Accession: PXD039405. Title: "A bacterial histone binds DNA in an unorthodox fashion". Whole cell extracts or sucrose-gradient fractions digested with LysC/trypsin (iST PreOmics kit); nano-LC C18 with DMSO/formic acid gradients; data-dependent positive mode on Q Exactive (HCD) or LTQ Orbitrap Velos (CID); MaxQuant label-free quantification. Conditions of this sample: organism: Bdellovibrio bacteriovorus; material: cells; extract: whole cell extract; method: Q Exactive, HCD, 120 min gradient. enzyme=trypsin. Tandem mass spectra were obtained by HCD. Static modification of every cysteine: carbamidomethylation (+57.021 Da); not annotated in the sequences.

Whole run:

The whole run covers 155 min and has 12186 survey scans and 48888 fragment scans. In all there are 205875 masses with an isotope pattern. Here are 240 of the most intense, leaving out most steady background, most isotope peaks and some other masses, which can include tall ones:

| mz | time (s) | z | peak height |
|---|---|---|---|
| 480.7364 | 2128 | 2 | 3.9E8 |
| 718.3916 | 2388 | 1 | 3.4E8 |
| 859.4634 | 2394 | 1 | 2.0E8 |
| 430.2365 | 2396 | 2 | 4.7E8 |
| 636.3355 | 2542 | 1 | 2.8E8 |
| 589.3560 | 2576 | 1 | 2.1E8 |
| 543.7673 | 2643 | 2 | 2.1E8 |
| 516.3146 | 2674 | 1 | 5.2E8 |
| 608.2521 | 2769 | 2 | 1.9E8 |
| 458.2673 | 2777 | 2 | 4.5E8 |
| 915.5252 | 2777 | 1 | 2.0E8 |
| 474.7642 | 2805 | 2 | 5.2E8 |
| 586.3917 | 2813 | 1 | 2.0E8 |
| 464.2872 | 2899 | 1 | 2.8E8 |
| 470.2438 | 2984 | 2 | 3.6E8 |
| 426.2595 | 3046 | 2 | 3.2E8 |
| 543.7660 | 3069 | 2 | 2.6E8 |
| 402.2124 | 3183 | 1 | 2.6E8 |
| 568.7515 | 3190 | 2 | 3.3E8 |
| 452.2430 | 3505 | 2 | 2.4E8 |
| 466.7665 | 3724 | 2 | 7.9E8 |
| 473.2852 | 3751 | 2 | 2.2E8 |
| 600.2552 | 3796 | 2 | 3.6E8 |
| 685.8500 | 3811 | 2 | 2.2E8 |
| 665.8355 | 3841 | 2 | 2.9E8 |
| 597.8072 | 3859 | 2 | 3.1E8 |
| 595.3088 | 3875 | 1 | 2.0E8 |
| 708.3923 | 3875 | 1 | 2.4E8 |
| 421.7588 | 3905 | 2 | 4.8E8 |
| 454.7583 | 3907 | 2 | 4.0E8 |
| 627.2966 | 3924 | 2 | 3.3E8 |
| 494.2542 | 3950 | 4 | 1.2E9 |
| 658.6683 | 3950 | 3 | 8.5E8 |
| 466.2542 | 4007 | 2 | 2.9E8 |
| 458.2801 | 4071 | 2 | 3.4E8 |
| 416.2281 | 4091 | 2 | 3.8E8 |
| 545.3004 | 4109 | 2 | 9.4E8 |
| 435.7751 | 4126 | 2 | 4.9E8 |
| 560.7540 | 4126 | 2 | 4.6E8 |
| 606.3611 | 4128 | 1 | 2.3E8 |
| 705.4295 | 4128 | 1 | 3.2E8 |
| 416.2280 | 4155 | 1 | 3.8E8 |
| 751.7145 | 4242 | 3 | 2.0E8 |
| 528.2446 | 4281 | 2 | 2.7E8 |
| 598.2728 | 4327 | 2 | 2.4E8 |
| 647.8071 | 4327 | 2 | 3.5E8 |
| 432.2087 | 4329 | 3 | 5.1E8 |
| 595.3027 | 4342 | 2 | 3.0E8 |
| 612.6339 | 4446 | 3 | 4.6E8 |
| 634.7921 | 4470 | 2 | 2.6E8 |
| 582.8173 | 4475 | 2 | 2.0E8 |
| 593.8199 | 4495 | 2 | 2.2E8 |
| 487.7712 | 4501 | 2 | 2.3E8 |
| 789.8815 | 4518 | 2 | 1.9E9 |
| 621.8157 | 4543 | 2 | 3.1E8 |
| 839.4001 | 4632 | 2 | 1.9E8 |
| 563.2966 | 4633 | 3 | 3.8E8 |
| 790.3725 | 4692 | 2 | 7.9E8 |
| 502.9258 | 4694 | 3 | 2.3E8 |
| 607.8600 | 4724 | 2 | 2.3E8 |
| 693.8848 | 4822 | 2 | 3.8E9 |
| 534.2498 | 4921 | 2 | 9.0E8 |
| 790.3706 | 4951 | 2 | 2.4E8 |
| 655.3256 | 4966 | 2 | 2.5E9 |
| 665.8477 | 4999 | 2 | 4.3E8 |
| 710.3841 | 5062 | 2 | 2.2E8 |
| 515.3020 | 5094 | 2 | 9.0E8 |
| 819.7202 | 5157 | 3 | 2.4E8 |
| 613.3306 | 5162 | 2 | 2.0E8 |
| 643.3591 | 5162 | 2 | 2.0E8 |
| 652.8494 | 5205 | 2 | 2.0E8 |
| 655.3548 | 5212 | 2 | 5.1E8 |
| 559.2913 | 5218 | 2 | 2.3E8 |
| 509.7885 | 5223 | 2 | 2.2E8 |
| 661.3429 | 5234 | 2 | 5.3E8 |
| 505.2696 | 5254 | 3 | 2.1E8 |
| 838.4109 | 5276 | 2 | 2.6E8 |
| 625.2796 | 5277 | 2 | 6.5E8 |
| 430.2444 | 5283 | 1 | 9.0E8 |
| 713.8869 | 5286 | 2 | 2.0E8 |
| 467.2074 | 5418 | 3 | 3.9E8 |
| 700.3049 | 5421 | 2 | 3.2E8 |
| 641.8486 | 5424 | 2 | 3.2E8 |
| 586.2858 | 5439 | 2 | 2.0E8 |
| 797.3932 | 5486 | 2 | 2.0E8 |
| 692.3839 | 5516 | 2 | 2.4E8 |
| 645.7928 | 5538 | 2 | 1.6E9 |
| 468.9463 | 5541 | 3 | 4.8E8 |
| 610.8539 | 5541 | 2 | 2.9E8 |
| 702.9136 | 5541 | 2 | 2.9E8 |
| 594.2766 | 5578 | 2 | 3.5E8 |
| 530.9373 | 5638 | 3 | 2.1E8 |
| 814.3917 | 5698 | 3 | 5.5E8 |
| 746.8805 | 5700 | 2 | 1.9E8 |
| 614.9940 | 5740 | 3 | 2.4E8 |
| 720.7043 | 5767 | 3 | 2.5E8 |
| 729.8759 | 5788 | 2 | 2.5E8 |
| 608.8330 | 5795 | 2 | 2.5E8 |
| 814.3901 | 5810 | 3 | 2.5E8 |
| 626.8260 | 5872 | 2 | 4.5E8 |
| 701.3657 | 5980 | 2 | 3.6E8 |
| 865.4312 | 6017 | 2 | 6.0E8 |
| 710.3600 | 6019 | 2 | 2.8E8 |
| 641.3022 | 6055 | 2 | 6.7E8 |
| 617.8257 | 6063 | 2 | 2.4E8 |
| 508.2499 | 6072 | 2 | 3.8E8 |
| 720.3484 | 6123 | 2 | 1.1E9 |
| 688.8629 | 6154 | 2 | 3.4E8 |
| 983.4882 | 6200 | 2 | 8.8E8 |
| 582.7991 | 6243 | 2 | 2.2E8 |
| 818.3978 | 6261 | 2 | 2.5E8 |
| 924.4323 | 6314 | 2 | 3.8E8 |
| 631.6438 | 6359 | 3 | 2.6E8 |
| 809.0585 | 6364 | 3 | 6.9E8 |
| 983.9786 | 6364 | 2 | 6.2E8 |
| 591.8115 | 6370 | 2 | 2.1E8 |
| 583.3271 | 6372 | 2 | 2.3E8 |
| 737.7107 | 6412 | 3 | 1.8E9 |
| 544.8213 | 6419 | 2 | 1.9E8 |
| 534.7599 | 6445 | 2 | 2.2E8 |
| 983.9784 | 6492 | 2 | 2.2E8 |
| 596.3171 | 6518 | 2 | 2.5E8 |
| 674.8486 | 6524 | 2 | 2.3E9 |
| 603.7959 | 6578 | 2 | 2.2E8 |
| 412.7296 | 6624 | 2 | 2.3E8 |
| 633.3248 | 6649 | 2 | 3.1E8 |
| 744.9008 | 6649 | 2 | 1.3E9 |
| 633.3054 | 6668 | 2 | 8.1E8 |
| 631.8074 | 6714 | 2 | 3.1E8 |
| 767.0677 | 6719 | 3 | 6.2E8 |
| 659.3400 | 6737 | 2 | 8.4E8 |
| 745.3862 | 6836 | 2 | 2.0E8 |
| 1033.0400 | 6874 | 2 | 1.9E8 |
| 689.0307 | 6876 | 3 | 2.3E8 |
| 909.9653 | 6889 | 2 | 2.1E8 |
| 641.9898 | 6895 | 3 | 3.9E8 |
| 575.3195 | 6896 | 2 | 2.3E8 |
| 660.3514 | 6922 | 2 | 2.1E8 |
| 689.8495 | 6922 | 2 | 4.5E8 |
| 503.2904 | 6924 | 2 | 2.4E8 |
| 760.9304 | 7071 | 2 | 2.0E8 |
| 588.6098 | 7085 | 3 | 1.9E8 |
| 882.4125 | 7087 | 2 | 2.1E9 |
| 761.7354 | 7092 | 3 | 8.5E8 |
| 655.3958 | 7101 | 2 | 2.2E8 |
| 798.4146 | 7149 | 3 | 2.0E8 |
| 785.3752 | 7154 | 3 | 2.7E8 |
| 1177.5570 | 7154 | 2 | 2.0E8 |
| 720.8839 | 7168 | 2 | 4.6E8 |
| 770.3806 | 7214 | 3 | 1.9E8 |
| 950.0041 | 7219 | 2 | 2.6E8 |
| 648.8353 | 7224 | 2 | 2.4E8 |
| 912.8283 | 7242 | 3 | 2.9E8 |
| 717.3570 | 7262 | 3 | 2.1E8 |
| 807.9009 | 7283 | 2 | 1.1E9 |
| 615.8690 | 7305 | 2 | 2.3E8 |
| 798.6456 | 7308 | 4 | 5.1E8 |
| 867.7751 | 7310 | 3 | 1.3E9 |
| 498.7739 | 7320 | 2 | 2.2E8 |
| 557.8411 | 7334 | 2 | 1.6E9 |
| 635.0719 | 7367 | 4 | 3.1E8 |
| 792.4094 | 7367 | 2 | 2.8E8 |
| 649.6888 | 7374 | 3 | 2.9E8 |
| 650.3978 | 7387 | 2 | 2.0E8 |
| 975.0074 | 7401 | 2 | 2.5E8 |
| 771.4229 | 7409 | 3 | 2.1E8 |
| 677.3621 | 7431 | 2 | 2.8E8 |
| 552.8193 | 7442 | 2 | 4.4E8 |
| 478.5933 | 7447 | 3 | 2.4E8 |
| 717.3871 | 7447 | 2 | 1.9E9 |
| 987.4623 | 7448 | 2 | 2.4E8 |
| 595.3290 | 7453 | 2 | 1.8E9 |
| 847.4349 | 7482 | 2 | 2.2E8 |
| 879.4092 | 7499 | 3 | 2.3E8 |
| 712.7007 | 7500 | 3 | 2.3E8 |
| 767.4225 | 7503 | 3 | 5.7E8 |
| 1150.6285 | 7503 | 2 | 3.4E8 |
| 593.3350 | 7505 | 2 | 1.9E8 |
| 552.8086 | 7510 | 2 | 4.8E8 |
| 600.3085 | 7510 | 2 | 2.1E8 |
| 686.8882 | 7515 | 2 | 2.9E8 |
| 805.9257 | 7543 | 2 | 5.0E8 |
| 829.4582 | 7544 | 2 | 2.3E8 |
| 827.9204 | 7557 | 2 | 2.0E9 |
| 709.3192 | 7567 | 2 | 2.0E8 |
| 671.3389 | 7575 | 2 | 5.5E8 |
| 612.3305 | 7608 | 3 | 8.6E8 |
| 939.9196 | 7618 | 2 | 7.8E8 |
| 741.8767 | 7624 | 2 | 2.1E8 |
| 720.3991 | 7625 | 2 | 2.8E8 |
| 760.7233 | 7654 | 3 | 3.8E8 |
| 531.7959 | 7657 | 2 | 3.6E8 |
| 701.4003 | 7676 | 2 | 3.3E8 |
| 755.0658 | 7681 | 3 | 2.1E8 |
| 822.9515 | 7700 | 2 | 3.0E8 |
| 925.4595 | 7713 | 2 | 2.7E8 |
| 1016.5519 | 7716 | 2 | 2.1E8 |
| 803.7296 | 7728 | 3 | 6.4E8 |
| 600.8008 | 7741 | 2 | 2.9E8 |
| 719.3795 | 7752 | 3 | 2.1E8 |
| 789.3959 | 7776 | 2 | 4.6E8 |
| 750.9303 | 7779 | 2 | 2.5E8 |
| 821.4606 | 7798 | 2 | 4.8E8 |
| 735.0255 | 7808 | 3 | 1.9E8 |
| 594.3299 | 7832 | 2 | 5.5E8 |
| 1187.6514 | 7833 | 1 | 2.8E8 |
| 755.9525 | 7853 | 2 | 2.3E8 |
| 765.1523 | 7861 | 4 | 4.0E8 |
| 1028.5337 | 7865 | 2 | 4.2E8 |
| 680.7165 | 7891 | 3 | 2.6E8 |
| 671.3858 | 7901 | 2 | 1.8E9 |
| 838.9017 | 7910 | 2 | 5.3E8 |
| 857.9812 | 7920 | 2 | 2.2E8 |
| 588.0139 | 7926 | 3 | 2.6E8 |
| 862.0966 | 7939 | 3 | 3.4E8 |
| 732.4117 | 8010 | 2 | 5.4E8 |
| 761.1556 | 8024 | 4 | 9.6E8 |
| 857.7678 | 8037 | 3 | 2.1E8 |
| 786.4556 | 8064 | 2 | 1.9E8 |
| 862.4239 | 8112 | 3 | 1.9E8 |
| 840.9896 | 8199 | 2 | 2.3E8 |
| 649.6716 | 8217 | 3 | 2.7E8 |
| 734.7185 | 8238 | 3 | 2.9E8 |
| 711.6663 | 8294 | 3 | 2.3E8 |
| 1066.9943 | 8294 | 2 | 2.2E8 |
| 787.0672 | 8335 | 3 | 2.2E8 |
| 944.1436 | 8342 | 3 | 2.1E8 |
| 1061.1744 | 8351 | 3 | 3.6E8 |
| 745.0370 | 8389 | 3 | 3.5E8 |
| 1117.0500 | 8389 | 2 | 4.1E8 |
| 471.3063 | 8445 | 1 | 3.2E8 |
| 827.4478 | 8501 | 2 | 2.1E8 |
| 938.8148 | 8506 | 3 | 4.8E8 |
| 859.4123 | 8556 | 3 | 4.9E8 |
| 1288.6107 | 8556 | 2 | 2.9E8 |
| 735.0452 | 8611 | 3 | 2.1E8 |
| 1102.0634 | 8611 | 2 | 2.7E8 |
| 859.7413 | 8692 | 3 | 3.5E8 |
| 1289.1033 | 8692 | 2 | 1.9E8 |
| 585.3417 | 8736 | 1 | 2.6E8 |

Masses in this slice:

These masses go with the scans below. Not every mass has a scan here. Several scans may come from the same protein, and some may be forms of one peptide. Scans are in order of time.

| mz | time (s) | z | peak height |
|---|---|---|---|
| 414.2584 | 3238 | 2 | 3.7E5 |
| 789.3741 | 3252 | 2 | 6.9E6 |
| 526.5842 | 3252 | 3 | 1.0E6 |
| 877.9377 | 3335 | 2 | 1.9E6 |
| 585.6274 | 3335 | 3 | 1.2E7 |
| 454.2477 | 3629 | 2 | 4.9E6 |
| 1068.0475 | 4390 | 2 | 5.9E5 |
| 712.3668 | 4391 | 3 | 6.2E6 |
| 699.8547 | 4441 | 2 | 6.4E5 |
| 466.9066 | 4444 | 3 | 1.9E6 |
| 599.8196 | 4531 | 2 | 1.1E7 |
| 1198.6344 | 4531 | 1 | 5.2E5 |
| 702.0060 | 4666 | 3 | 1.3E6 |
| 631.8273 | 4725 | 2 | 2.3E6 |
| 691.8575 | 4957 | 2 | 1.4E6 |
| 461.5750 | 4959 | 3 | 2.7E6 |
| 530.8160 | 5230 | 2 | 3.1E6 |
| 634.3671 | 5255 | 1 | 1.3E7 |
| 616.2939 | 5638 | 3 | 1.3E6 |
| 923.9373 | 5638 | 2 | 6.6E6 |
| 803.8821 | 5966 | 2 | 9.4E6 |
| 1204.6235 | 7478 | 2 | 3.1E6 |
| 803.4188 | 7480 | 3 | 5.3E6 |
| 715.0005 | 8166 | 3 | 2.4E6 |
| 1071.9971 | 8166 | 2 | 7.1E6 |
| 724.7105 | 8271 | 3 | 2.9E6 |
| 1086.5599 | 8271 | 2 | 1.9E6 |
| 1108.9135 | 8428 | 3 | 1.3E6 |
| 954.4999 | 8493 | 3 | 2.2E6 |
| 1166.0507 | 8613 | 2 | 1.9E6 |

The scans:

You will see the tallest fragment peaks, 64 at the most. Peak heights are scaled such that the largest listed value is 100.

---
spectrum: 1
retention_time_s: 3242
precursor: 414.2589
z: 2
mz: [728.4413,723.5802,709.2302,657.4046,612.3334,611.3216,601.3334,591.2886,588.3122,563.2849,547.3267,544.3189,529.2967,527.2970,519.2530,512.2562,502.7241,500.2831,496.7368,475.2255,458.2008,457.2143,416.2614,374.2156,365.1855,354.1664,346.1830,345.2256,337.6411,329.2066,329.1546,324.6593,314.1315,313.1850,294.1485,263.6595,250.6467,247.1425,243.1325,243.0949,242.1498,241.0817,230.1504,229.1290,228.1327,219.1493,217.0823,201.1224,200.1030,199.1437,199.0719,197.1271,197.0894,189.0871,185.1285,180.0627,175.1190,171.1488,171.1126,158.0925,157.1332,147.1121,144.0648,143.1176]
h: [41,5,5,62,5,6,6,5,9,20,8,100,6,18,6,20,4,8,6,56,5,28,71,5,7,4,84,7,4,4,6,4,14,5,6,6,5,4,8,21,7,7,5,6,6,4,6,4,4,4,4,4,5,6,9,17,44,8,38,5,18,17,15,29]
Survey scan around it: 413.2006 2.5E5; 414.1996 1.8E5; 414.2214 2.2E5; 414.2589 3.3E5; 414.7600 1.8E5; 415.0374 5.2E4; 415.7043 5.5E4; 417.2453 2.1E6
Assigned peaks: {"y5": 544.3189, "y4": 416.2614, "y6": 657.4046, "y1": 175.1190, "y7": 728.4413, "b2": 171.1126, "a2": 143.1176, "int AI-CO": 157.1332, "y5-NH3": 527.2970, "int AI": 185.1285, "y3": 345.2256, "int IQ": 242.1498, "y2-NH3": 229.1290, "int AIQ": 313.1850, "y1-NH3": 158.0925, "y6(2+)": 329.2066, "int QA": 200.1030}
Rank 1: VAIQAVAR, probability 99%

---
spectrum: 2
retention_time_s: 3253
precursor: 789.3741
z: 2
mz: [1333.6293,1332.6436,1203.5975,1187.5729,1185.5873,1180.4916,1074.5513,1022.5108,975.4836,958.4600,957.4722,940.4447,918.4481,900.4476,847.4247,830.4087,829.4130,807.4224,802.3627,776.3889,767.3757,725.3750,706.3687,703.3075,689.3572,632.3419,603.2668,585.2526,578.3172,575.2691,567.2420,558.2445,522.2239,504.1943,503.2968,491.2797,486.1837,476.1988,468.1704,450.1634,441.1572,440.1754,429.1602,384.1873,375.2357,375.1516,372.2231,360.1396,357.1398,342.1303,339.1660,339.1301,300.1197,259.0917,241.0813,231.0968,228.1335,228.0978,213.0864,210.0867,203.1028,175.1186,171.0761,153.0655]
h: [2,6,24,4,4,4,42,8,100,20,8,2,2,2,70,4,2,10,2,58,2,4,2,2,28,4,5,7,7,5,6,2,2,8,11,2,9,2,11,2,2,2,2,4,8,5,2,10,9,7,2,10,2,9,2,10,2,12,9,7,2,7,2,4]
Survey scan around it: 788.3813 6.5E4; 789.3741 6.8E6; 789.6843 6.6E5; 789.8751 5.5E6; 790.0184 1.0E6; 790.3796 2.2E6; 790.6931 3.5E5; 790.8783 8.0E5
Assigned peaks: {"y9": 975.4836, "y8": 847.4247, "y7": 776.3889, "y10": 1074.5513, "y6": 689.3572, "y11": 1203.5975, "y9-NH3": 958.4600, "b3-H2O": 228.0978, "y4": 503.2968, "int TEE": 360.1396, "int TE": 231.0968, "int TE-H2O": 213.0864, "b5-H2O": 486.1837, "int EE": 259.0917, "b4-H2O": 357.1398, "b5": 504.1943, "y9-H2O": 957.4722, "y3": 375.2357, "y1": 175.1186, "b6-H2O": 585.2526, "int TEE-H2O": 342.1303, "y12": 1332.6436, "b4": 375.1516, "b6": 603.2668, "a6": 575.2691, "y5": 632.3419, "y11-H2O": 1185.5873, "y8-NH3": 830.4087, "int EE-H2O": 241.0813, "int TE-CO": 203.1028, "a5": 476.1988, "y8-H2O": 829.4130, "int VQ": 228.1335, "b8": 802.3627}
Rank 1: GSTEEVQASGEQSLR, probability 99%

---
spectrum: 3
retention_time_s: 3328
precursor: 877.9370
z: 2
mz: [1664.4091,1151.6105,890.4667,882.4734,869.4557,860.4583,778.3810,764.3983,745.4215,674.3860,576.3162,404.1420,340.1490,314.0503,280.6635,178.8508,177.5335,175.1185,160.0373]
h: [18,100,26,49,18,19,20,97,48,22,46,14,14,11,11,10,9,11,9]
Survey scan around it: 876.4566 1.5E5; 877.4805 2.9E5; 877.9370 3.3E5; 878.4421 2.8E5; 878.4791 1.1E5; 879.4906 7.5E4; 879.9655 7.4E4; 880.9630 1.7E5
Assigned peaks: {"y11": 1151.6105, "y8": 882.4734, "y7": 745.4215, "y11(2+)": 576.3162, "y6": 674.3860, "int SSND": 404.1420, "y1": 175.1185}
Rank 1: VTSSNDPTAHAEVSAIR, probability 90%

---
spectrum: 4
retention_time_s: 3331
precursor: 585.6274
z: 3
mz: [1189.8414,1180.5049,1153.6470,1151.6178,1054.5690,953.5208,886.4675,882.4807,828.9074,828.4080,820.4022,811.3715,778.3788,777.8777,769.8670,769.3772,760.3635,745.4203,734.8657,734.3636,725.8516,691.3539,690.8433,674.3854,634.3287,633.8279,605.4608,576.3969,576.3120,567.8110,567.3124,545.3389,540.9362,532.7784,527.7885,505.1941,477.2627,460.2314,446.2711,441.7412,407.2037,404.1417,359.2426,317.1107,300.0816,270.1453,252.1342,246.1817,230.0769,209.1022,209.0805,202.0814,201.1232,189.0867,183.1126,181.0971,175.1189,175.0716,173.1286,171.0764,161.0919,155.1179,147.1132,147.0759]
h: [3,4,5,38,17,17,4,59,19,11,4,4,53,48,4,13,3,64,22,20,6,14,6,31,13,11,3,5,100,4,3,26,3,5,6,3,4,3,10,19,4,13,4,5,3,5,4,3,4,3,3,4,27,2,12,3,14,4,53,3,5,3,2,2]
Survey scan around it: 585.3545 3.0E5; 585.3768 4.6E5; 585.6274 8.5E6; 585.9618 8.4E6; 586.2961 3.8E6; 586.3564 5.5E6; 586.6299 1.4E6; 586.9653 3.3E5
Same neutral mass as scan 3, in a different charge state and at about the same time. Recurring here: that scan's y1, y6, y7, y8, y11 and y11(2+).
Assigned peaks: {"y11(2+)": 576.3120, "y7": 745.4203, "y8": 882.4807, "y15(2+) M+1": 778.3788, "a2": 173.1286, "y15(2+)": 777.8777, "y11": 1151.6178, "y6": 674.3854, "b2": 201.1232, "y5": 545.3389, "y14(2+) M+1": 734.8657, "y14(2+)": 734.3636, "y16(2+) M+1": 828.9074, "y8(2+)": 441.7412, "y10": 1054.5690, "y9": 953.5208, "y1": 175.1189, "int SSND": 404.1417, "y12(2+) M+1": 634.3287, "y15-NH3(2+)": 769.3772, "b2-H2O": 183.1126, "y16(2+)": 828.4080, "y12(2+)": 633.8279, "y4": 446.2711, "y10(2+)": 527.7885, "y14-NH3(2+)": 725.8516, "y13(2+)": 690.8433, "b3-H2O": 270.1453, "int TS-CO": 161.0919, "int SND": 317.1107, "int ND": 230.0769, "y11-H2O(2+) M+1": 567.8110, "int SS": 175.0716, "y9(2+)": 477.2627, "y3": 359.2426, "int PTAH": 407.2037, "int SN": 202.0814, "int AH": 209.1022, "y11-H2O(2+)": 567.3124, "int TS-H2O": 171.0764, "int SS-CO": 147.0759, "int TS": 189.0867}
Rank 1: VTSSNDPTAHAEVSAIR, probability 99%

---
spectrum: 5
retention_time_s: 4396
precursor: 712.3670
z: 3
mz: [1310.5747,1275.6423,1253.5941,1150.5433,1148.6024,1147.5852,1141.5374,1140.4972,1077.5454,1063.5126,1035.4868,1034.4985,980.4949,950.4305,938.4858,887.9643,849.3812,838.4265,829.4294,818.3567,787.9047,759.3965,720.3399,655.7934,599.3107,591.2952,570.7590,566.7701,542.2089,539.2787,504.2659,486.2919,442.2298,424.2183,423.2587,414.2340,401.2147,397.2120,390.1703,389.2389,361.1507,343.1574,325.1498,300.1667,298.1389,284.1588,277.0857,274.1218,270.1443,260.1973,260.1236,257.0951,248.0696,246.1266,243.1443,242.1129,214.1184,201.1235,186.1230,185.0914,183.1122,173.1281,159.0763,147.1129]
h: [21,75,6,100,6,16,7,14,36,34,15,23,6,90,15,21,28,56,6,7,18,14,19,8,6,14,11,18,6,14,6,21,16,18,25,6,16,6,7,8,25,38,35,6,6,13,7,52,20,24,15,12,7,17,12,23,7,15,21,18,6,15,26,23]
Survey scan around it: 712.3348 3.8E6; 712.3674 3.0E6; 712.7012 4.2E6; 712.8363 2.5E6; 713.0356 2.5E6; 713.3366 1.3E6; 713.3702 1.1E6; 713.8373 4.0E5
Assigned peaks: {"y11": 1275.6423, "y16(2+)": 838.4265, "b4-H2O": 343.1574, "y9": 1077.5454, "b2": 159.0763, "y3": 423.2587, "y2": 260.1973, "b3-H2O": 242.1129, "y1": 147.1129, "y17(2+)": 887.9643, "y15(2+)": 787.9047, "b5-H2O": 442.2298, "y18(2+)": 938.4858, "b3": 260.1236, "y9(2+)": 539.2787, "y14(2+)": 759.3965, "int GGK": 243.1443, "int PEDEA": 542.2089, "y16-H2O(2+)": 829.4294, "int GGGK": 300.1667, "y8": 980.4949}
Rank 1: TGTTVTGGGKPTPEDEAIYIK, probability 99%
Likely interfering peptide: ICSITEESDLEK/2 at m/z 712.34, with b2 274.1218, b3 361.1507, y3 389.2389, y4 504.2659, y5 591.2952, y6 720.3399, y7 849.3812, y8 950.4305, y9 1063.5126, y10 1150.5433, y11 1310.5747

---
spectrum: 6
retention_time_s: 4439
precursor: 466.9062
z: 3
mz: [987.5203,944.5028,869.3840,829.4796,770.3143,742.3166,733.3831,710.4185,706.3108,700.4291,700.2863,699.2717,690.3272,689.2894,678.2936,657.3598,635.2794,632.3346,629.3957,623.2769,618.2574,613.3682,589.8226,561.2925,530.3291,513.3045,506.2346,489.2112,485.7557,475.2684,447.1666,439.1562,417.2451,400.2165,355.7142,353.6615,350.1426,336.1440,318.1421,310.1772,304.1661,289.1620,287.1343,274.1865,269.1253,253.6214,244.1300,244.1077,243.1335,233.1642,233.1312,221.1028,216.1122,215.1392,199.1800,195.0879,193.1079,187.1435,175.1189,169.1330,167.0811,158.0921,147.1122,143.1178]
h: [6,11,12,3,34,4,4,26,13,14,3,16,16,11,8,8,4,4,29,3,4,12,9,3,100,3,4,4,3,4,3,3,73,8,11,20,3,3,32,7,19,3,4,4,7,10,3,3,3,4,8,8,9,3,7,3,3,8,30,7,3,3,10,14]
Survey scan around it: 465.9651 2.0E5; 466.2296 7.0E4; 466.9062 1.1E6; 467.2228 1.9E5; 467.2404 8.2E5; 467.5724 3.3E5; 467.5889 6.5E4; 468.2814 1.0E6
Assigned peaks: {"y4": 530.3291, "y3": 417.2451, "b7": 770.3143, "b3": 318.1421, "y1": 175.1189, "y5": 629.3957, "y2": 304.1661, "b6": 699.2717, "y6": 700.4291, "b7-CH4SO": 706.3108, "b8": 869.3840, "y8": 944.5028, "a2": 233.1312, "y3-NH3": 400.2165, "y2-NH3": 287.1343, "b6-CH4SO": 635.2794, "a7": 742.3166, "b5-CH4SO": 506.2346, "int GH": 195.0879, "y7": 829.4796, "int LE-CO": 215.1392, "y4-NH3": 513.3045, "y1-NH3": 158.0921, "int LE": 243.1335, "int GHDE": 439.1562, "b6(2+)": 350.1426, "y10-NH3(2+)": 561.2925}
Rank 1: M(ox)LGHDEAVLLER, probability 99%

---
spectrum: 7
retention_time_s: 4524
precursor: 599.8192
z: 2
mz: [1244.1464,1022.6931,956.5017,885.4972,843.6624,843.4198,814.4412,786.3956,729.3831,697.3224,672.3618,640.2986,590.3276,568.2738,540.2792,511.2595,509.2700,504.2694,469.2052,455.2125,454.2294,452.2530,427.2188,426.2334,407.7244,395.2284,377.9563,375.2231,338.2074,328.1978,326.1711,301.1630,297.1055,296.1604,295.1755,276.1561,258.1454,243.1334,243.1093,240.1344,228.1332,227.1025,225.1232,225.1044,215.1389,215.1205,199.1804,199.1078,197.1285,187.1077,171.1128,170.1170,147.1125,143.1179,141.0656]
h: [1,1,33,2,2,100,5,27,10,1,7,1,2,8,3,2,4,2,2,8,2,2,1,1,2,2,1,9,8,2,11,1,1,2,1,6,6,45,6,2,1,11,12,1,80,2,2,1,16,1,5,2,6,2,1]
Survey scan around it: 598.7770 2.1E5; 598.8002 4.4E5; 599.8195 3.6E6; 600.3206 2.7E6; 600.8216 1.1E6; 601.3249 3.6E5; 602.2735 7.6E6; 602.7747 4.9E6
Assigned peaks: {"y9": 843.4198, "a2": 215.1389, "b2": 243.1334, "y10": 956.5017, "y8": 786.3956, "b2-H2O": 225.1232, "int PE": 227.1025, "int PEV": 326.1711, "y7": 729.3831, "y3": 375.2231, "b3-H2O": 338.2074, "int PEVE": 455.2125, "y6": 672.3618, "y1": 147.1125, "y2": 276.1561, "int GGGA": 243.1093, "y2-H2O": 258.1454, "int LG": 171.1128, "b6-H2O": 509.2700, "y4": 504.2694, "b4-H2O": 395.2284, "b5-H2O": 452.2530, "int LG-CO": 143.1179, "int LGG": 228.1332, "int PE-CO": 199.1078}
Rank 1: ELLGGGAPEVEK, probability 99%

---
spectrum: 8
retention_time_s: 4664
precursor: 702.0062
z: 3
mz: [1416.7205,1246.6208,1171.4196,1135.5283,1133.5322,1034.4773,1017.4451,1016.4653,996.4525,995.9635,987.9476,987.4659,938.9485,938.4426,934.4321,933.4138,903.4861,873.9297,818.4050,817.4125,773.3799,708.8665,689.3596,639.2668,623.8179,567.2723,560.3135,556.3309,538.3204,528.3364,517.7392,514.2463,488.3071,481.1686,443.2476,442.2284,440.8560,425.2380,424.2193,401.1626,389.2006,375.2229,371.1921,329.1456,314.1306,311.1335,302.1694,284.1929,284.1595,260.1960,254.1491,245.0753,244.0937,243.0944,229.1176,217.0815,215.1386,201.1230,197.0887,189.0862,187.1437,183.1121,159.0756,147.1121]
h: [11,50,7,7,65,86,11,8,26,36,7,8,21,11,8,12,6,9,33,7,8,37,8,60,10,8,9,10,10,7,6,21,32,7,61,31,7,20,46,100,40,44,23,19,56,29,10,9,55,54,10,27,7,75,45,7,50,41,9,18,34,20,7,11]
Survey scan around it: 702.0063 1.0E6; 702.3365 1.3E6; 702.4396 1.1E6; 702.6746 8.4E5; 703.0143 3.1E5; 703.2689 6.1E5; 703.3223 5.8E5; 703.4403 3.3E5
Assigned peaks: {"y8": 1034.4773, "y9": 1133.5322, "y10": 1246.6208, "b2": 229.1176, "a2": 201.1230, "y12(2+)": 708.8665, "y17(2+)": 995.9635, "y6": 818.4050, "y16(2+) M+1": 938.9485, "y7": 933.4138, "y16(2+)": 938.4426, "y8-NH3": 1017.4451, "y12": 1416.7205, "y1": 147.1121, "y10(2+)": 623.8179, "y15(2+)": 873.9297, "y4": 560.3135, "y5": 689.3596, "y13(2+)": 773.3799, "y17-NH3(2+)": 987.4659, "y9(2+)": 567.2723, "y8-H2O": 1016.4653, "y8(2+)": 517.7392}
Rank 1: IDENSEGLLVTDEEQREK, probability 99%

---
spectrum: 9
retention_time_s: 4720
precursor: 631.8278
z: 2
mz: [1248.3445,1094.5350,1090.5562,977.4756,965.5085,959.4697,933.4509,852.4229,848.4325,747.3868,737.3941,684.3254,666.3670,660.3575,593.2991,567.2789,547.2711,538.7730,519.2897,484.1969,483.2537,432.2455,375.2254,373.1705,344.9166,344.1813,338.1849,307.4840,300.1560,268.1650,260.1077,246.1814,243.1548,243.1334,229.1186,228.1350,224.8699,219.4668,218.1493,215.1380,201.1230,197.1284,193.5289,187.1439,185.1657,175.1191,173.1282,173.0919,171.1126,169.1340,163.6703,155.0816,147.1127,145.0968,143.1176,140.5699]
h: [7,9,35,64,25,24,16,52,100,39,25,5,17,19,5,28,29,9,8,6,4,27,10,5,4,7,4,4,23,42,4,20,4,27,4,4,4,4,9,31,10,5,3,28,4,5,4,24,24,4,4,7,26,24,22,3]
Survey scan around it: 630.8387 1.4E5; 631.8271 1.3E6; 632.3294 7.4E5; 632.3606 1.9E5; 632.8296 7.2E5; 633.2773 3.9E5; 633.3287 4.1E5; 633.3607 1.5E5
Assigned peaks: {"y8": 848.4325, "y9": 977.4756, "b3-H2O": 268.1650, "y7": 747.3868, "y10": 1090.5562, "int TL": 215.1380, "y5": 547.2711, "int TL-CO": 187.1439, "int LE": 243.1334, "y4": 432.2455, "y1": 147.1127, "b2": 173.0919, "y9-H2O": 959.4697, "a2": 145.0968, "y2": 246.1814, "y6": 660.3575, "y3": 375.2254, "int SL": 201.1230, "int TLE": 344.1813, "b2-H2O": 155.0816, "int SLDG": 373.1705, "int TL-H2O": 197.1284, "int LD": 229.1186, "int SL-CO": 173.1282}
Rank 1: ATLETSLDGEVK, probability 99%

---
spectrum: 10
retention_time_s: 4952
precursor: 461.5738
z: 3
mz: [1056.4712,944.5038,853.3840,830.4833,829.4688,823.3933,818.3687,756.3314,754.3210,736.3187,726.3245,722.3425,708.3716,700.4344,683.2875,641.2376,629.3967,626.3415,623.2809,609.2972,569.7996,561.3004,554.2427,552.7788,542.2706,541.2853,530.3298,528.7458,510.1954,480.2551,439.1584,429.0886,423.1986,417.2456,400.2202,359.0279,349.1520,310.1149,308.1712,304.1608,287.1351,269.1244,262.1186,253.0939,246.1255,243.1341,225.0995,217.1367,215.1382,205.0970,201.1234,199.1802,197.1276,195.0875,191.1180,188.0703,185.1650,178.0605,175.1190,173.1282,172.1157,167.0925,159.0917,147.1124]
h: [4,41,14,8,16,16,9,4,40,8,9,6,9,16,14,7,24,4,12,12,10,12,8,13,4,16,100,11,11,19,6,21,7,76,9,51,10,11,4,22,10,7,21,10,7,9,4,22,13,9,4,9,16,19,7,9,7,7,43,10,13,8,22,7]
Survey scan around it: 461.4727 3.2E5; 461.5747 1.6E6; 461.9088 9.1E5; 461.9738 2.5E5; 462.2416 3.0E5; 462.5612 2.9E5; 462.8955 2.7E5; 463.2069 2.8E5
Against scan 6, the neutral mass is about 16.00 Da lighter. Shared peaks include scan 6's y1, y2, y3, y4, y5, y6, y7 and y8. Moved by the same mass: that scan's b6 to 683.2875, b7 to 754.3210, b8 to 853.3840.
Assigned peaks: {"y4": 530.3298, "y3": 417.2456, "y1": 175.1190, "y8": 944.5038, "b7": 754.3210, "y5": 629.3967, "y2": 304.1608, "a2": 217.1367, "int GH": 195.0875, "y6": 700.4344, "y9(2+)": 541.2853, "y7": 829.4688, "b6": 683.2875, "b8": 853.3840, "int LE-CO": 215.1382, "int GHD": 310.1149, "y2-NH3": 287.1351, "int HD": 253.0939, "y10(2+)": 569.7996, "a7": 726.3245, "int LE": 243.1341, "y3-NH3": 400.2202, "b7-H2O": 736.3187, "int GH-CO": 167.0925, "b5": 554.2427, "int LGHD": 423.1986, "int GHDE": 439.1584, "y11(2+)": 626.3415, "int LGH": 308.1712, "int HD-CO": 225.0995}
Rank 1: MLGHDEAVLLER, probability 99%

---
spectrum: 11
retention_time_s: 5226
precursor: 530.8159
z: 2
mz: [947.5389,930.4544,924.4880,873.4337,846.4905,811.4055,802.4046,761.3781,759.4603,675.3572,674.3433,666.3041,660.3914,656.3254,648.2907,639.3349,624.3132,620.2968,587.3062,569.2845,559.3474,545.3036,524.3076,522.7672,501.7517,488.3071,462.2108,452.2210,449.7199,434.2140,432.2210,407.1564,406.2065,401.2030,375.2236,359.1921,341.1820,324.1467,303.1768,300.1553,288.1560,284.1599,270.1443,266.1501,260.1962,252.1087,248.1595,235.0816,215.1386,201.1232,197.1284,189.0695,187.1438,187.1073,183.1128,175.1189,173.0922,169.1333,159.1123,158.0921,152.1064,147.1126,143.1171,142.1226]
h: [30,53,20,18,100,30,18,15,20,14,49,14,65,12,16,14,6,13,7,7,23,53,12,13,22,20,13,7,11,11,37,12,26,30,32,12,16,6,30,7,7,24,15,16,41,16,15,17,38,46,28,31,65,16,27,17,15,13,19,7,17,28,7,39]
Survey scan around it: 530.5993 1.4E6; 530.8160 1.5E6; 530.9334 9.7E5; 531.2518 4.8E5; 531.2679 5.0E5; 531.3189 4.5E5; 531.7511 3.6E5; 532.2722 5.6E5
Assigned peaks: {"y8": 846.4905, "a2": 187.1438, "y6": 660.3914, "y2": 260.1962, "b2": 215.1386, "y3": 375.2236, "int TAID": 401.2030, "y9": 947.5389, "y1": 147.1126, "b2-H2O": 197.1284, "b3-H2O": 284.1599, "y5": 559.3474, "y7": 759.4603, "y4": 488.3071, "int TSV-H2O": 270.1443, "int SVTA": 359.1921, "int AID": 300.1553, "int TSV": 288.1560}
Rank 1: LTSVTAIDLK, probability 99%

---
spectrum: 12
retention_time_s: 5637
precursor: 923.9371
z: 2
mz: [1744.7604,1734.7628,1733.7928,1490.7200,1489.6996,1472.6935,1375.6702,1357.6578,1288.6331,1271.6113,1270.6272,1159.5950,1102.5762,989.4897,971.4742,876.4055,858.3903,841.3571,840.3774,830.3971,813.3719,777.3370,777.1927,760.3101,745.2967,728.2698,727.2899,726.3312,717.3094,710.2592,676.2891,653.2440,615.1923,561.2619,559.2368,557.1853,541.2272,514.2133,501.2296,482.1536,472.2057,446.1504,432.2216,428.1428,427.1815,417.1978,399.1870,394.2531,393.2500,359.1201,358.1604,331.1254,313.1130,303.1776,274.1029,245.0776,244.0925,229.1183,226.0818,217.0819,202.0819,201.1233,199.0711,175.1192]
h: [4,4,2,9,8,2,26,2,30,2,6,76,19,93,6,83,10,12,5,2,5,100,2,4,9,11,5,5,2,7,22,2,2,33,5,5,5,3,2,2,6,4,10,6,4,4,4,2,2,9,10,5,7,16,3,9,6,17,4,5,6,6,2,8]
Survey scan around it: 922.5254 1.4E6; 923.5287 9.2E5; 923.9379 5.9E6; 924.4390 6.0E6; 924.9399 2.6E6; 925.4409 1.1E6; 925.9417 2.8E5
Relative to scan 8, the neutral mass is about 257.14 Da lighter. Recurring here: that scan's b2. Moved by the same mass: that scan's y4 to 303.1776 (y2 here), y5 to 432.2216 (y3 here), y6 to 561.2619 (y4 here), y7 to 676.2891 (y5 here), y8 to 777.3370 (y6 here).
Assigned peaks: {"y6": 777.3370, "y8": 989.4897, "y7": 876.4055, "y10": 1159.5950, "y4": 561.2619, "y11": 1288.6331, "y12": 1375.6702, "y5": 676.2891, "y9": 1102.5762, "b2": 229.1183, "y2": 303.1776, "b8-NH3": 841.3571, "b7-NH3": 728.2698, "b8": 858.3903, "y3": 432.2216, "b3": 358.1604, "int DEN": 359.1201, "int DE": 245.0776, "b7": 745.2967, "y13": 1489.6996, "y1": 175.1192, "int ENS-H2O": 313.1130, "a2": 201.1233, "b9": 971.4742, "b4": 472.2057, "y11-H2O": 1270.6272, "int EN": 244.0925, "int NS": 202.0819, "b7-H2O": 727.2899, "int ENS": 331.1254, "int SE": 217.0819, "b8-H2O": 840.3774, "b5-H2O": 541.2272, "b5": 559.2368, "int DENS": 446.1504, "int EN-H2O": 226.0818, "y6-NH3": 760.3101, "int SEG": 274.1029, "y15": 1733.7928, "int SE-H2O": 199.0711, "a7": 717.3094, "y11-NH3": 1271.6113, "y13-NH3": 1472.6935, "y12-H2O": 1357.6578}
Rank 1: IDENSEGLLVTDEEQR, probability 99%

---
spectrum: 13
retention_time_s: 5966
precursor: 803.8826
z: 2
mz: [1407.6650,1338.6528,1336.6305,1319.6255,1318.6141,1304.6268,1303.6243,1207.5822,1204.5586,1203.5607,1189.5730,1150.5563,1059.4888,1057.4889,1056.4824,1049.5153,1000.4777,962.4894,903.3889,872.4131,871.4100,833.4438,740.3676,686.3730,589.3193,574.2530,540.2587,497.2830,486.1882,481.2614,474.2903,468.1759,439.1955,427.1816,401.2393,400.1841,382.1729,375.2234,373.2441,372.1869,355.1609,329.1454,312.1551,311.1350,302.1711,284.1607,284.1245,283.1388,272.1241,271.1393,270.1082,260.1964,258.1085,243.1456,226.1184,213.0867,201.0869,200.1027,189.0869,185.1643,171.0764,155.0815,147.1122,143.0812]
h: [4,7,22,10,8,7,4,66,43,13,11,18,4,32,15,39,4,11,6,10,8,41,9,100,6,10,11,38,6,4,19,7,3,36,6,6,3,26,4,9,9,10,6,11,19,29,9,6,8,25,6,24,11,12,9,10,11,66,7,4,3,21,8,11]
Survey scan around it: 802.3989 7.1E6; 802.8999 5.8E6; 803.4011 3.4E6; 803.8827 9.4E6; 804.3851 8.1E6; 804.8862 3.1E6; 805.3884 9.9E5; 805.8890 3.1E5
Assigned peaks: {"y6": 686.3730, "b3": 200.1027, "y11": 1207.5822, "y7": 833.4438, "y9": 1049.5153, "int PDVD": 427.1816, "y3": 375.2234, "b4": 271.1393, "y2": 260.1964, "y12": 1336.6305, "y4": 474.2903, "y10": 1150.5563, "a4": 243.1456, "y8": 962.4894, "int AEG": 258.1085, "int AA": 143.0812, "y11-H2O": 1189.5730, "int AE": 201.0869, "int AAEG": 329.1454, "y12-H2O M+1": 1319.6255, "int PD": 213.0867, "a5": 372.1869, "y12-H2O": 1318.6141, "y1": 147.1122, "int AAE": 272.1241, "b5": 400.1841, "int PDV": 312.1551, "b10-H2O": 903.3889, "y5": 589.3193, "y13": 1407.6650, "b6-H2O": 439.1955, "b5-H2O": 382.1729}
Rank 1: GAAAEGTSEFPDVDLK, probability 99%
Likely interfering peptide: TSLVFGQMNEPPGAR/2 at m/z 802.40, with b2 189.0869, b3 302.1711, b4 401.2393, y5 497.2830, y7 740.3676, y8 871.4100, y10 1056.4824, y11 1203.5607, b11 1204.5586

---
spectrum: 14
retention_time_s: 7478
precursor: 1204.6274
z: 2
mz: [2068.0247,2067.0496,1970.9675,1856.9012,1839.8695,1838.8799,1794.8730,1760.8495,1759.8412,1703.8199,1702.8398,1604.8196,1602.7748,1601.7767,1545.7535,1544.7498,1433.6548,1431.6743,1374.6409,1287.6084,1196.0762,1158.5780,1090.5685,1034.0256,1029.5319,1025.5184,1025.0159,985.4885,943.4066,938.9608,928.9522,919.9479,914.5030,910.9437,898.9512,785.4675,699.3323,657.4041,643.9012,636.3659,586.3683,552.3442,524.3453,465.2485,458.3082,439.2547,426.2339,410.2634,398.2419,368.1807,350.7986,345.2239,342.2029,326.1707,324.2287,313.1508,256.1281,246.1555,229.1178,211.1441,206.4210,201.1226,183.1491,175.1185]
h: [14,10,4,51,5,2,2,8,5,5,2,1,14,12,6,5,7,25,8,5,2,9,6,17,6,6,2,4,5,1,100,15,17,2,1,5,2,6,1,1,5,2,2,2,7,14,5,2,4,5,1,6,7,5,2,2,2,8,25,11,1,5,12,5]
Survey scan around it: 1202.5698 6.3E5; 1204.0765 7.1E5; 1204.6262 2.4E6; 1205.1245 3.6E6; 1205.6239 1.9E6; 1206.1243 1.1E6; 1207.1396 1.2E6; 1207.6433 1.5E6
Assigned peaks: {"y18(2+)": 928.9522, "y18": 1856.9012, "b2": 229.1178, "y13": 1431.6743, "y20(2+)": 1034.0256, "y8": 914.5030, "y18-H2O(2+)": 919.9479, "b4": 439.2547, "y15 M+1": 1602.7748, "int IP-CO": 183.1491, "y15": 1601.7767, "int IP": 211.1441, "y20": 2067.0496, "y10": 1158.5780, "y12": 1374.6409, "y2": 246.1555, "y17 M+1": 1760.8495, "y4": 458.3082, "b3": 342.2029, "y6": 657.4041, "y3": 345.2239, "y9": 1029.5319, "y20-NH3(2+)": 1025.5184, "y21(2+)": 1090.5685, "y14 M+1": 1545.7535, "y11": 1287.6084, "int PGTGL": 426.2339, "y17": 1759.8412, "y5": 586.3683, "y14": 1544.7498, "a2": 201.1226, "y7": 785.4675, "y1": 175.1185, "y18-NH3": 1839.8695, "y19(2+)": 985.4885, "a5": 524.3453, "int PGTG": 313.1508, "y20-H2O(2+)": 1025.0159, "y16": 1702.8398, "int PGT": 256.1281, "int IPL": 324.2287, "b5": 552.3442, "y18-H2O": 1838.8799}
Rank 1: VEIPLPGTGLGSEEDEQAQLVAR, probability 90%

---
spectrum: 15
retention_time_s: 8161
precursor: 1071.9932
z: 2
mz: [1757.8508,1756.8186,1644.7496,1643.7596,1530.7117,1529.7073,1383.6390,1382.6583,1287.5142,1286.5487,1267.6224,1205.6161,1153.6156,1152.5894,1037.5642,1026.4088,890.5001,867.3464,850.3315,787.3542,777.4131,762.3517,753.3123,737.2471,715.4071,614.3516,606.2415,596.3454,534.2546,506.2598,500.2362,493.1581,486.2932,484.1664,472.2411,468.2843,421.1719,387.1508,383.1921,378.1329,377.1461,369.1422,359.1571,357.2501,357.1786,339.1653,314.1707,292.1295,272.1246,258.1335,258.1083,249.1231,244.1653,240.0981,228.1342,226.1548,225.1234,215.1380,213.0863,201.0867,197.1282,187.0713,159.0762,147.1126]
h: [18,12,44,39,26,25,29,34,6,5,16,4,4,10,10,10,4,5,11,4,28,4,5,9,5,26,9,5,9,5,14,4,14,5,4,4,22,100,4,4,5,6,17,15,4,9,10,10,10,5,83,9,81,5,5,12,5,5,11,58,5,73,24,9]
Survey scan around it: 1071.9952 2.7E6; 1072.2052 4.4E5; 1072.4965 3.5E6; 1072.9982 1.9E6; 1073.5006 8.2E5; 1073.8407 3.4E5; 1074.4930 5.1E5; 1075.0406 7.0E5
Assigned peaks: {"b4": 387.1508, "b3": 258.1083, "y2": 244.1653, "b2": 187.0713, "int AE": 201.0867, "y13 M+1": 1644.7496, "y13": 1643.7596, "y11": 1382.6583, "y6": 777.4131, "y5": 614.3516, "y12 M+1": 1530.7117, "y12": 1529.7073, "a2": 159.0762, "int YQE": 421.1719, "a4": 359.1571, "y10": 1267.6224, "y3": 357.2501, "b5": 500.2362, "y4": 486.2932, "y2-H2O": 226.1548, "y8": 1037.5642, "int YQ": 292.1295, "int AEI": 314.1707, "int AAE": 272.1246, "y9": 1152.5894, "int LYQE": 534.2546, "int EIN-H2O": 339.1653, "y1": 147.1126, "b4-H2O": 369.1422, "int NFD": 377.1461, "int IN": 228.1342, "b3-H2O": 240.0981, "y5-H2O": 596.3454, "y7": 890.5001, "int FDDD": 493.1581, "a5": 472.2411, "int EIN": 357.1786, "y4-H2O": 468.2843}
Rank 1: DAAEINFDDDFLYQEIPK, probability 99%

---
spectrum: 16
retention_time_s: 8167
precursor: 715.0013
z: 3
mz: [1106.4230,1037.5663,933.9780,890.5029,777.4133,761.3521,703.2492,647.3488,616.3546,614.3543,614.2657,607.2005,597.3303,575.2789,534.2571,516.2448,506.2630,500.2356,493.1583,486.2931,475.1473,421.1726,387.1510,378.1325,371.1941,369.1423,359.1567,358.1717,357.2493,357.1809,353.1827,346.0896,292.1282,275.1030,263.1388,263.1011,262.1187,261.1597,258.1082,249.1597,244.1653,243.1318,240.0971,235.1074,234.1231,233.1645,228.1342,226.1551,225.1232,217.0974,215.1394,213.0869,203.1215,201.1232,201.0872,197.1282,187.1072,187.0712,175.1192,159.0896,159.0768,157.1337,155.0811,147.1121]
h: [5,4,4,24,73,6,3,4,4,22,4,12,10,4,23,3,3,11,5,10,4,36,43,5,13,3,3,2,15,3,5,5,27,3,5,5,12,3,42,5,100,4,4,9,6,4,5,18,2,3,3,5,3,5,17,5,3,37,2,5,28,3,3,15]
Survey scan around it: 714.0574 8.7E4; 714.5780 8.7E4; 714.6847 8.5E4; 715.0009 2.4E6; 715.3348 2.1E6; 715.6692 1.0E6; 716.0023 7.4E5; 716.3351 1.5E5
Same neutral mass as scan 15, in a different charge state and at about the same time. The peaks in common include scan 15's y1, y2, y3, y4, y5, y6, y7 and y8.
Assigned peaks: {"y2": 244.1653, "y6": 777.4133, "b4": 387.1510, "b3": 258.1082, "b2": 187.0712, "int YQE": 421.1726, "a2": 159.0768, "int YQ": 292.1282, "y7": 890.5029, "int LYQE": 534.2571, "y5": 614.3543, "y2-H2O": 226.1551, "int AE": 201.0872, "y1": 147.1121, "y3": 357.2493, "int QEI": 371.1941, "int NF": 262.1187, "b5": 500.2356, "y4": 486.2931, "y5-NH3": 597.3303, "int FD-CO": 235.1074, "int NF-CO": 234.1231, "b7": 761.3521, "int FD": 263.1011, "int FDDD": 493.1583, "int DDD": 346.0896, "int FDD": 378.1325, "b10": 1106.4230, "int IN": 228.1342, "int QEI-H2O": 353.1827, "y8": 1037.5663, "b3-H2O": 240.0971, "int FL-CO": 233.1645, "int EI": 243.1318, "a4": 359.1567, "b4-H2O": 369.1423, "int FL": 261.1597, "int EI-CO": 215.1394, "int EI-H2O": 225.1232}
Rank 1: DAAEINFDDDFLYQEIPK, probability 99%

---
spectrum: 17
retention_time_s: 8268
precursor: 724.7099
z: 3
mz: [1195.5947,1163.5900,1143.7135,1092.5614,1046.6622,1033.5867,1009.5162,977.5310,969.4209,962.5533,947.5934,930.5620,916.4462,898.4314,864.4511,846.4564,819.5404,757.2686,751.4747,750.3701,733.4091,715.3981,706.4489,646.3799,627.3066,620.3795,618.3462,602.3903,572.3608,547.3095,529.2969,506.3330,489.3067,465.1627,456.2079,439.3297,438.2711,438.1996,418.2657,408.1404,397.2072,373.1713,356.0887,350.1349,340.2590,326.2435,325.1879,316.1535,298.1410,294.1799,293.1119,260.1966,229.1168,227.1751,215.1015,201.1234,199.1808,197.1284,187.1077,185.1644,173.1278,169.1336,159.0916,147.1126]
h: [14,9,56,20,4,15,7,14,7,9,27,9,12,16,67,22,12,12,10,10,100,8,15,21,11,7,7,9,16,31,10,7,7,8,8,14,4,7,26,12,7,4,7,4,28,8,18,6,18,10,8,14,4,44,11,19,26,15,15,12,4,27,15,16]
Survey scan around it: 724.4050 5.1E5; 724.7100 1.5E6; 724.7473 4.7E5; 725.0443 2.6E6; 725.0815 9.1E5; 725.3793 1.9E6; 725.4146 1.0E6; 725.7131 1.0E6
Assigned peaks: {"y7": 733.4091, "y8": 864.4511, "b2": 227.1751, "y5": 547.3095, "b3": 340.2590, "a2": 199.1808, "y4": 418.2657, "b7": 846.4564, "y6": 646.3799, "y10": 1092.5614, "y4-NH3(2+)": 201.1234, "y1": 147.1126, "int SV": 187.1077, "y2": 260.1966, "b10": 1195.5947, "b4": 439.3297, "y9": 977.5310, "int YED": 408.1404, "y5-H2O": 529.2969, "b5": 602.3903, "y11": 1163.5900, "y7-H2O": 715.3981, "int YE": 293.1119, "int DYAD": 465.1627, "int LLV": 326.2435, "b8": 1009.5162, "int LLVY": 489.3067, "int SVEG": 373.1713, "int DL": 229.1168, "int DYA": 350.1349}
Rank 1: ILLVYEDYADLMSVEGTLK, probability 99%
Likely interfering peptide: QSVATGTVDGIPVQLSLLVFK/3 at m/z 724.75, with y2 294.1799, y4 506.3330, y6 706.4489, y8 947.5934, y9 1046.6622, y10 1143.7135

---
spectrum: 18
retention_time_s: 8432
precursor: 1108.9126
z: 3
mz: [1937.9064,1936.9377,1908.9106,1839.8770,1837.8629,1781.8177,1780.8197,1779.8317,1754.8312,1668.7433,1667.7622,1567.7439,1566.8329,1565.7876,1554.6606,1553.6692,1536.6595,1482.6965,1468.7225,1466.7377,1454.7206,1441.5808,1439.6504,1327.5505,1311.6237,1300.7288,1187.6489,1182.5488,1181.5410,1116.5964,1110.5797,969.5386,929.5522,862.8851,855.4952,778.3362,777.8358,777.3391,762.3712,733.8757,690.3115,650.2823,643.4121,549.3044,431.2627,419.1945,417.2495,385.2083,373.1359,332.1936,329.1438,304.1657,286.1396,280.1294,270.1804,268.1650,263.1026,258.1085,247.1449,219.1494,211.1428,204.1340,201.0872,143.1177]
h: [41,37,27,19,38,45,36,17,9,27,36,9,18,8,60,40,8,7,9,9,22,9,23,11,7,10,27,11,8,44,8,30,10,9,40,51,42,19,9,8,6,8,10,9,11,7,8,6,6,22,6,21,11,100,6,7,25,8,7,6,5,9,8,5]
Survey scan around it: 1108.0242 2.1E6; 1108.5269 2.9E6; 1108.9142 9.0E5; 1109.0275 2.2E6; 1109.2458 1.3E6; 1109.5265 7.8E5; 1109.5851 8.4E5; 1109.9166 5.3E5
Assigned peaks: {"y11": 1116.5964, "y9": 855.4952, "y10": 969.5386, "y12": 1187.6489, "y4": 332.1936, "y5": 431.2627, "y7": 643.4121, "y13": 1300.7288, "b9": 929.5522, "b14": 1466.7377, "y2": 204.1340, "b14(2+)": 733.8757, "b3-NH3": 268.1650, "b2-NH3": 211.1428}
Rank 1: KVGFDVIGLSSEYAVAEQMLAFNPDLVVGAGK, probability 90%

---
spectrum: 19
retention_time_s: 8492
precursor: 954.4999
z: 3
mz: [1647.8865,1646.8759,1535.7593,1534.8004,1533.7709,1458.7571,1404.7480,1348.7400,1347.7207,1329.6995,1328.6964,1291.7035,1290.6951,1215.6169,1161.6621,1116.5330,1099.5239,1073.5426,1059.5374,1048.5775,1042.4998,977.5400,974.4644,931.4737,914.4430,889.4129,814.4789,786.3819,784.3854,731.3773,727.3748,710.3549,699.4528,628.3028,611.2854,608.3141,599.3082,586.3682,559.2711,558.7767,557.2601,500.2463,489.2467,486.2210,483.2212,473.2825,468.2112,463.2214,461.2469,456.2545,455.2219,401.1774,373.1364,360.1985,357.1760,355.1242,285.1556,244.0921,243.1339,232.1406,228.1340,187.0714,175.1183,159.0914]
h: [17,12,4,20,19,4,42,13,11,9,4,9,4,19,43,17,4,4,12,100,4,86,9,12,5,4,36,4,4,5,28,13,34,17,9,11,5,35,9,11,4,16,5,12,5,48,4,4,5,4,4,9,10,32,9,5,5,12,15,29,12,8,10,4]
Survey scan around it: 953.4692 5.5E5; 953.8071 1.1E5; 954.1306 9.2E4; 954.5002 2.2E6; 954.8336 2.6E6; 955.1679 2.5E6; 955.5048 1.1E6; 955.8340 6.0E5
Assigned peaks: {"y9": 1048.5775, "y8": 977.5400, "y4": 473.2825, "y10": 1161.6621, "y13": 1404.7480, "y7": 814.4789, "y5": 586.3682, "y6": 699.4528, "y3": 360.1985, "y2": 232.1406, "b7": 727.3748, "b12": 1215.6169, "y14": 1533.7709, "b6": 628.3028, "y15 M+1": 1647.8865, "b11": 1116.5330, "b5": 500.2463, "int LE": 243.1339, "b7-NH3": 710.3549, "b9": 931.4737, "int EGG": 244.0921, "b2": 228.1340, "y15": 1646.8759, "y12": 1347.7207, "int EGGE": 373.1364, "y1": 175.1183, "b6-NH3": 611.2854, "int QSGQ": 401.1774, "y12-H2O": 1329.6995, "int LEGG": 357.1760, "int EG": 187.0714, "b9-NH3": 914.4430, "b5-NH3": 483.2212, "int QVG": 285.1556, "b8": 784.3854, "b11-NH3": 1099.5239, "y11": 1290.6951, "b10-NH3": 1042.4998, "b13": 1328.6964, "y4-NH3": 456.2545, "int IAYD": 463.2214}
Rank 1: VQSGQQVGFQGVLEGGEIAYDILLQGR, probability 75% / VQSGQQVGFQGVIEGGEIAYDILLQGR, probability 25%

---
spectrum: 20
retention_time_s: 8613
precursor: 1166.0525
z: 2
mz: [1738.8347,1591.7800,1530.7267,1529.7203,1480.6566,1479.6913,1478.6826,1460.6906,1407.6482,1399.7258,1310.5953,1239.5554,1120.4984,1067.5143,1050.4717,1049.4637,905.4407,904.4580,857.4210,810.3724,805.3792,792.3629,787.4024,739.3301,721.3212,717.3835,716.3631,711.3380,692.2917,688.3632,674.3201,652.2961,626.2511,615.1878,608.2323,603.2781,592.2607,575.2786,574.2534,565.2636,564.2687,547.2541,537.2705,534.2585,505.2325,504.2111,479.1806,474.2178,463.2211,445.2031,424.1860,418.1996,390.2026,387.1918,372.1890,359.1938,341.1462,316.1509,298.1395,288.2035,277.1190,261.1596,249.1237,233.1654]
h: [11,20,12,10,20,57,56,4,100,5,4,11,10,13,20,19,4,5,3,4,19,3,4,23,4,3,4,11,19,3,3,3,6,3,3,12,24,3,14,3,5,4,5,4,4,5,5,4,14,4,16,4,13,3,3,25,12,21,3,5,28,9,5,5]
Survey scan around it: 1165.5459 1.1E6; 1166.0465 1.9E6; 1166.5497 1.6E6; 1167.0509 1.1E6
Assigned peaks: {"y13": 1407.6482, "y14 M+1": 1479.6913, "y14": 1478.6826, "int FE": 277.1190, "y3": 359.1938, "b5": 592.2607, "b6": 739.3301, "b3": 316.1509, "y9-NH3": 1050.4717, "y15": 1591.7800, "y7": 805.3792, "y6": 692.2917, "int FEF": 424.1860, "b4": 463.2211, "b5-H2O": 574.2534, "y9": 1067.5143, "int IFE": 390.2026, "int PAGDYV": 603.2781, "int PAGD": 341.1462, "a6": 711.3380, "y11": 1239.5554, "y16": 1738.8347, "int IF": 261.1596, "int FE-CO": 249.1237, "y8": 904.4580, "a5": 564.2687, "int IFEF": 537.2705, "int IF-CO": 233.1654, "int PAGDY": 504.2111, "y4": 474.2178, "y12": 1310.5953, "y14-H2O": 1460.6906, "b6-H2O": 721.3212, "b4-H2O": 445.2031, "int DIFE": 505.2325, "b8-H2O": 905.4407, "b3-H2O": 298.1395}
Rank 1: SDIFEFIAPAGDYVLSMDPDK selected as M+1, probability 99%

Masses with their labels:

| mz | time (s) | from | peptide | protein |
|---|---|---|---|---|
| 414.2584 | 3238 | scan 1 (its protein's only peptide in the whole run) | VAIQAVAR | Putative methyltransferase (Q6MPD1) (rests on one peptide) |
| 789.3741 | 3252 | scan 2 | GSTEEVQASGEQSLR | Protein containing CheY-like receiver (Q6MKD1) |
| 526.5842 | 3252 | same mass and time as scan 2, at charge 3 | GSTEEVQASGEQSLR | Protein containing CheY-like receiver (Q6MKD1) |
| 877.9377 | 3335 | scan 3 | VTSSNDPTAHAEVSAIR | Cytidine/deoxycytidylate deaminase family protein (Q6MRJ4) |
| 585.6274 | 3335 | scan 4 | VTSSNDPTAHAEVSAIR | Cytidine/deoxycytidylate deaminase family protein (Q6MRJ4) |
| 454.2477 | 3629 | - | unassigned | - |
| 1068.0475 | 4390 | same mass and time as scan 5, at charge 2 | TGTTVTGGGKPTPEDEAIYIK | Protein containing CheY-like receiver (Q6MKD1) |
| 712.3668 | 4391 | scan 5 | TGTTVTGGGKPTPEDEAIYIK | Protein containing CheY-like receiver (Q6MKD1) |
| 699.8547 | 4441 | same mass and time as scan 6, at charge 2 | M(ox)LGHDEAVLLER | Protein containing CheY-like receiver (Q6MKD1) |
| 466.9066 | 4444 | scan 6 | M(ox)LGHDEAVLLER | Protein containing CheY-like receiver (Q6MKD1) |
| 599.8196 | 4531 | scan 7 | ELLGGGAPEVEK | Protein containing CheY-like receiver (Q6MKD1) |
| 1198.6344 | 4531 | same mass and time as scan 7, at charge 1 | ELLGGGAPEVEK | Protein containing CheY-like receiver (Q6MKD1) |
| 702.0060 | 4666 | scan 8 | IDENSEGLLVTDEEQREK | Protein containing CheY-like receiver (Q6MKD1) |
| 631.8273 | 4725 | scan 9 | ATLETSLDGEVK | FecR protein domain-containing protein (Q6MM97) |
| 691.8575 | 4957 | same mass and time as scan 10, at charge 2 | MLGHDEAVLLER | Protein containing CheY-like receiver (Q6MKD1) |
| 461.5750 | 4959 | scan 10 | MLGHDEAVLLER | Protein containing CheY-like receiver (Q6MKD1) |
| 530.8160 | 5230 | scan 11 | LTSVTAIDLK | FecR protein domain-containing protein (Q6MM97) |
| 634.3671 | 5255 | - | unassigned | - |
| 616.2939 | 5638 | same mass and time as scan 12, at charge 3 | IDENSEGLLVTDEEQR | Protein containing CheY-like receiver (Q6MKD1) |
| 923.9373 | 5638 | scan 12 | IDENSEGLLVTDEEQR | Protein containing CheY-like receiver (Q6MKD1) |
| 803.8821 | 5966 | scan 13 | GAAAEGTSEFPDVDLK | Protein containing CheY-like receiver (Q6MKD1) |
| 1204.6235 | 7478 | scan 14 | VEIPLPGTGLGSEEDEQAQLVAR | Protein containing CheY-like receiver (Q6MKD1) |
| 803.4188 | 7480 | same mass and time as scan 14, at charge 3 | VEIPLPGTGLGSEEDEQAQLVAR | Protein containing CheY-like receiver (Q6MKD1) |
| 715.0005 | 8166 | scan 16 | DAAEINFDDDFLYQEIPK | Cytidine/deoxycytidylate deaminase family protein (Q6MRJ4) |
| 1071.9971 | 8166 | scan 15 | DAAEINFDDDFLYQEIPK | Cytidine/deoxycytidylate deaminase family protein (Q6MRJ4) |
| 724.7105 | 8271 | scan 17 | ILLVYEDYADLMSVEGTLK | Protein containing CheY-like receiver (Q6MKD1) |
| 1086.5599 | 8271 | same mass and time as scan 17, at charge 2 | ILLVYEDYADLMSVEGTLK | Protein containing CheY-like receiver (Q6MKD1) |
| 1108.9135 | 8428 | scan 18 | KVGFDVIGLSSEYAVAEQMLAFNPDLVVGAGK | Protein containing CheY-like receiver (Q6MKD1) |
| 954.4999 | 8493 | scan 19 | VQSGQQVGFQGVLEGGEIAYDILLQGR (I or L uncertain) | FecR protein domain-containing protein (Q6MM97) |
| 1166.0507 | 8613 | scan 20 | SDIFEFIAPAGDYVLSMDPDK selected as M+1 | FecR protein domain-containing protein (Q6MM97) |

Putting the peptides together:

- Scans 2, 5, 6, 7, 8, 10, 12, 13, 14, 17 and 18: 10 peptides of Protein containing CheY-like receiver (Bd2469, Q6MKD1). These scans cover residues 4-54, 117-128, 141-176, 180-197, 214-229 and 234-268 of its 340 residues.
- Scans 3, 4, 15 and 16: 2 peptides of Cytidine/deoxycytidylate deaminase family protein (Bd0085, Q6MRJ4). These scans cover residues 43-59 and 105-122 of its 155 residues.
- Scans 9, 11, 19 and 20: 4 peptides of FecR protein domain-containing protein (Bd1740, Q6MM97). These scans cover residues 44-55, 112-132, 157-183 and 190-199 of its 307 residues.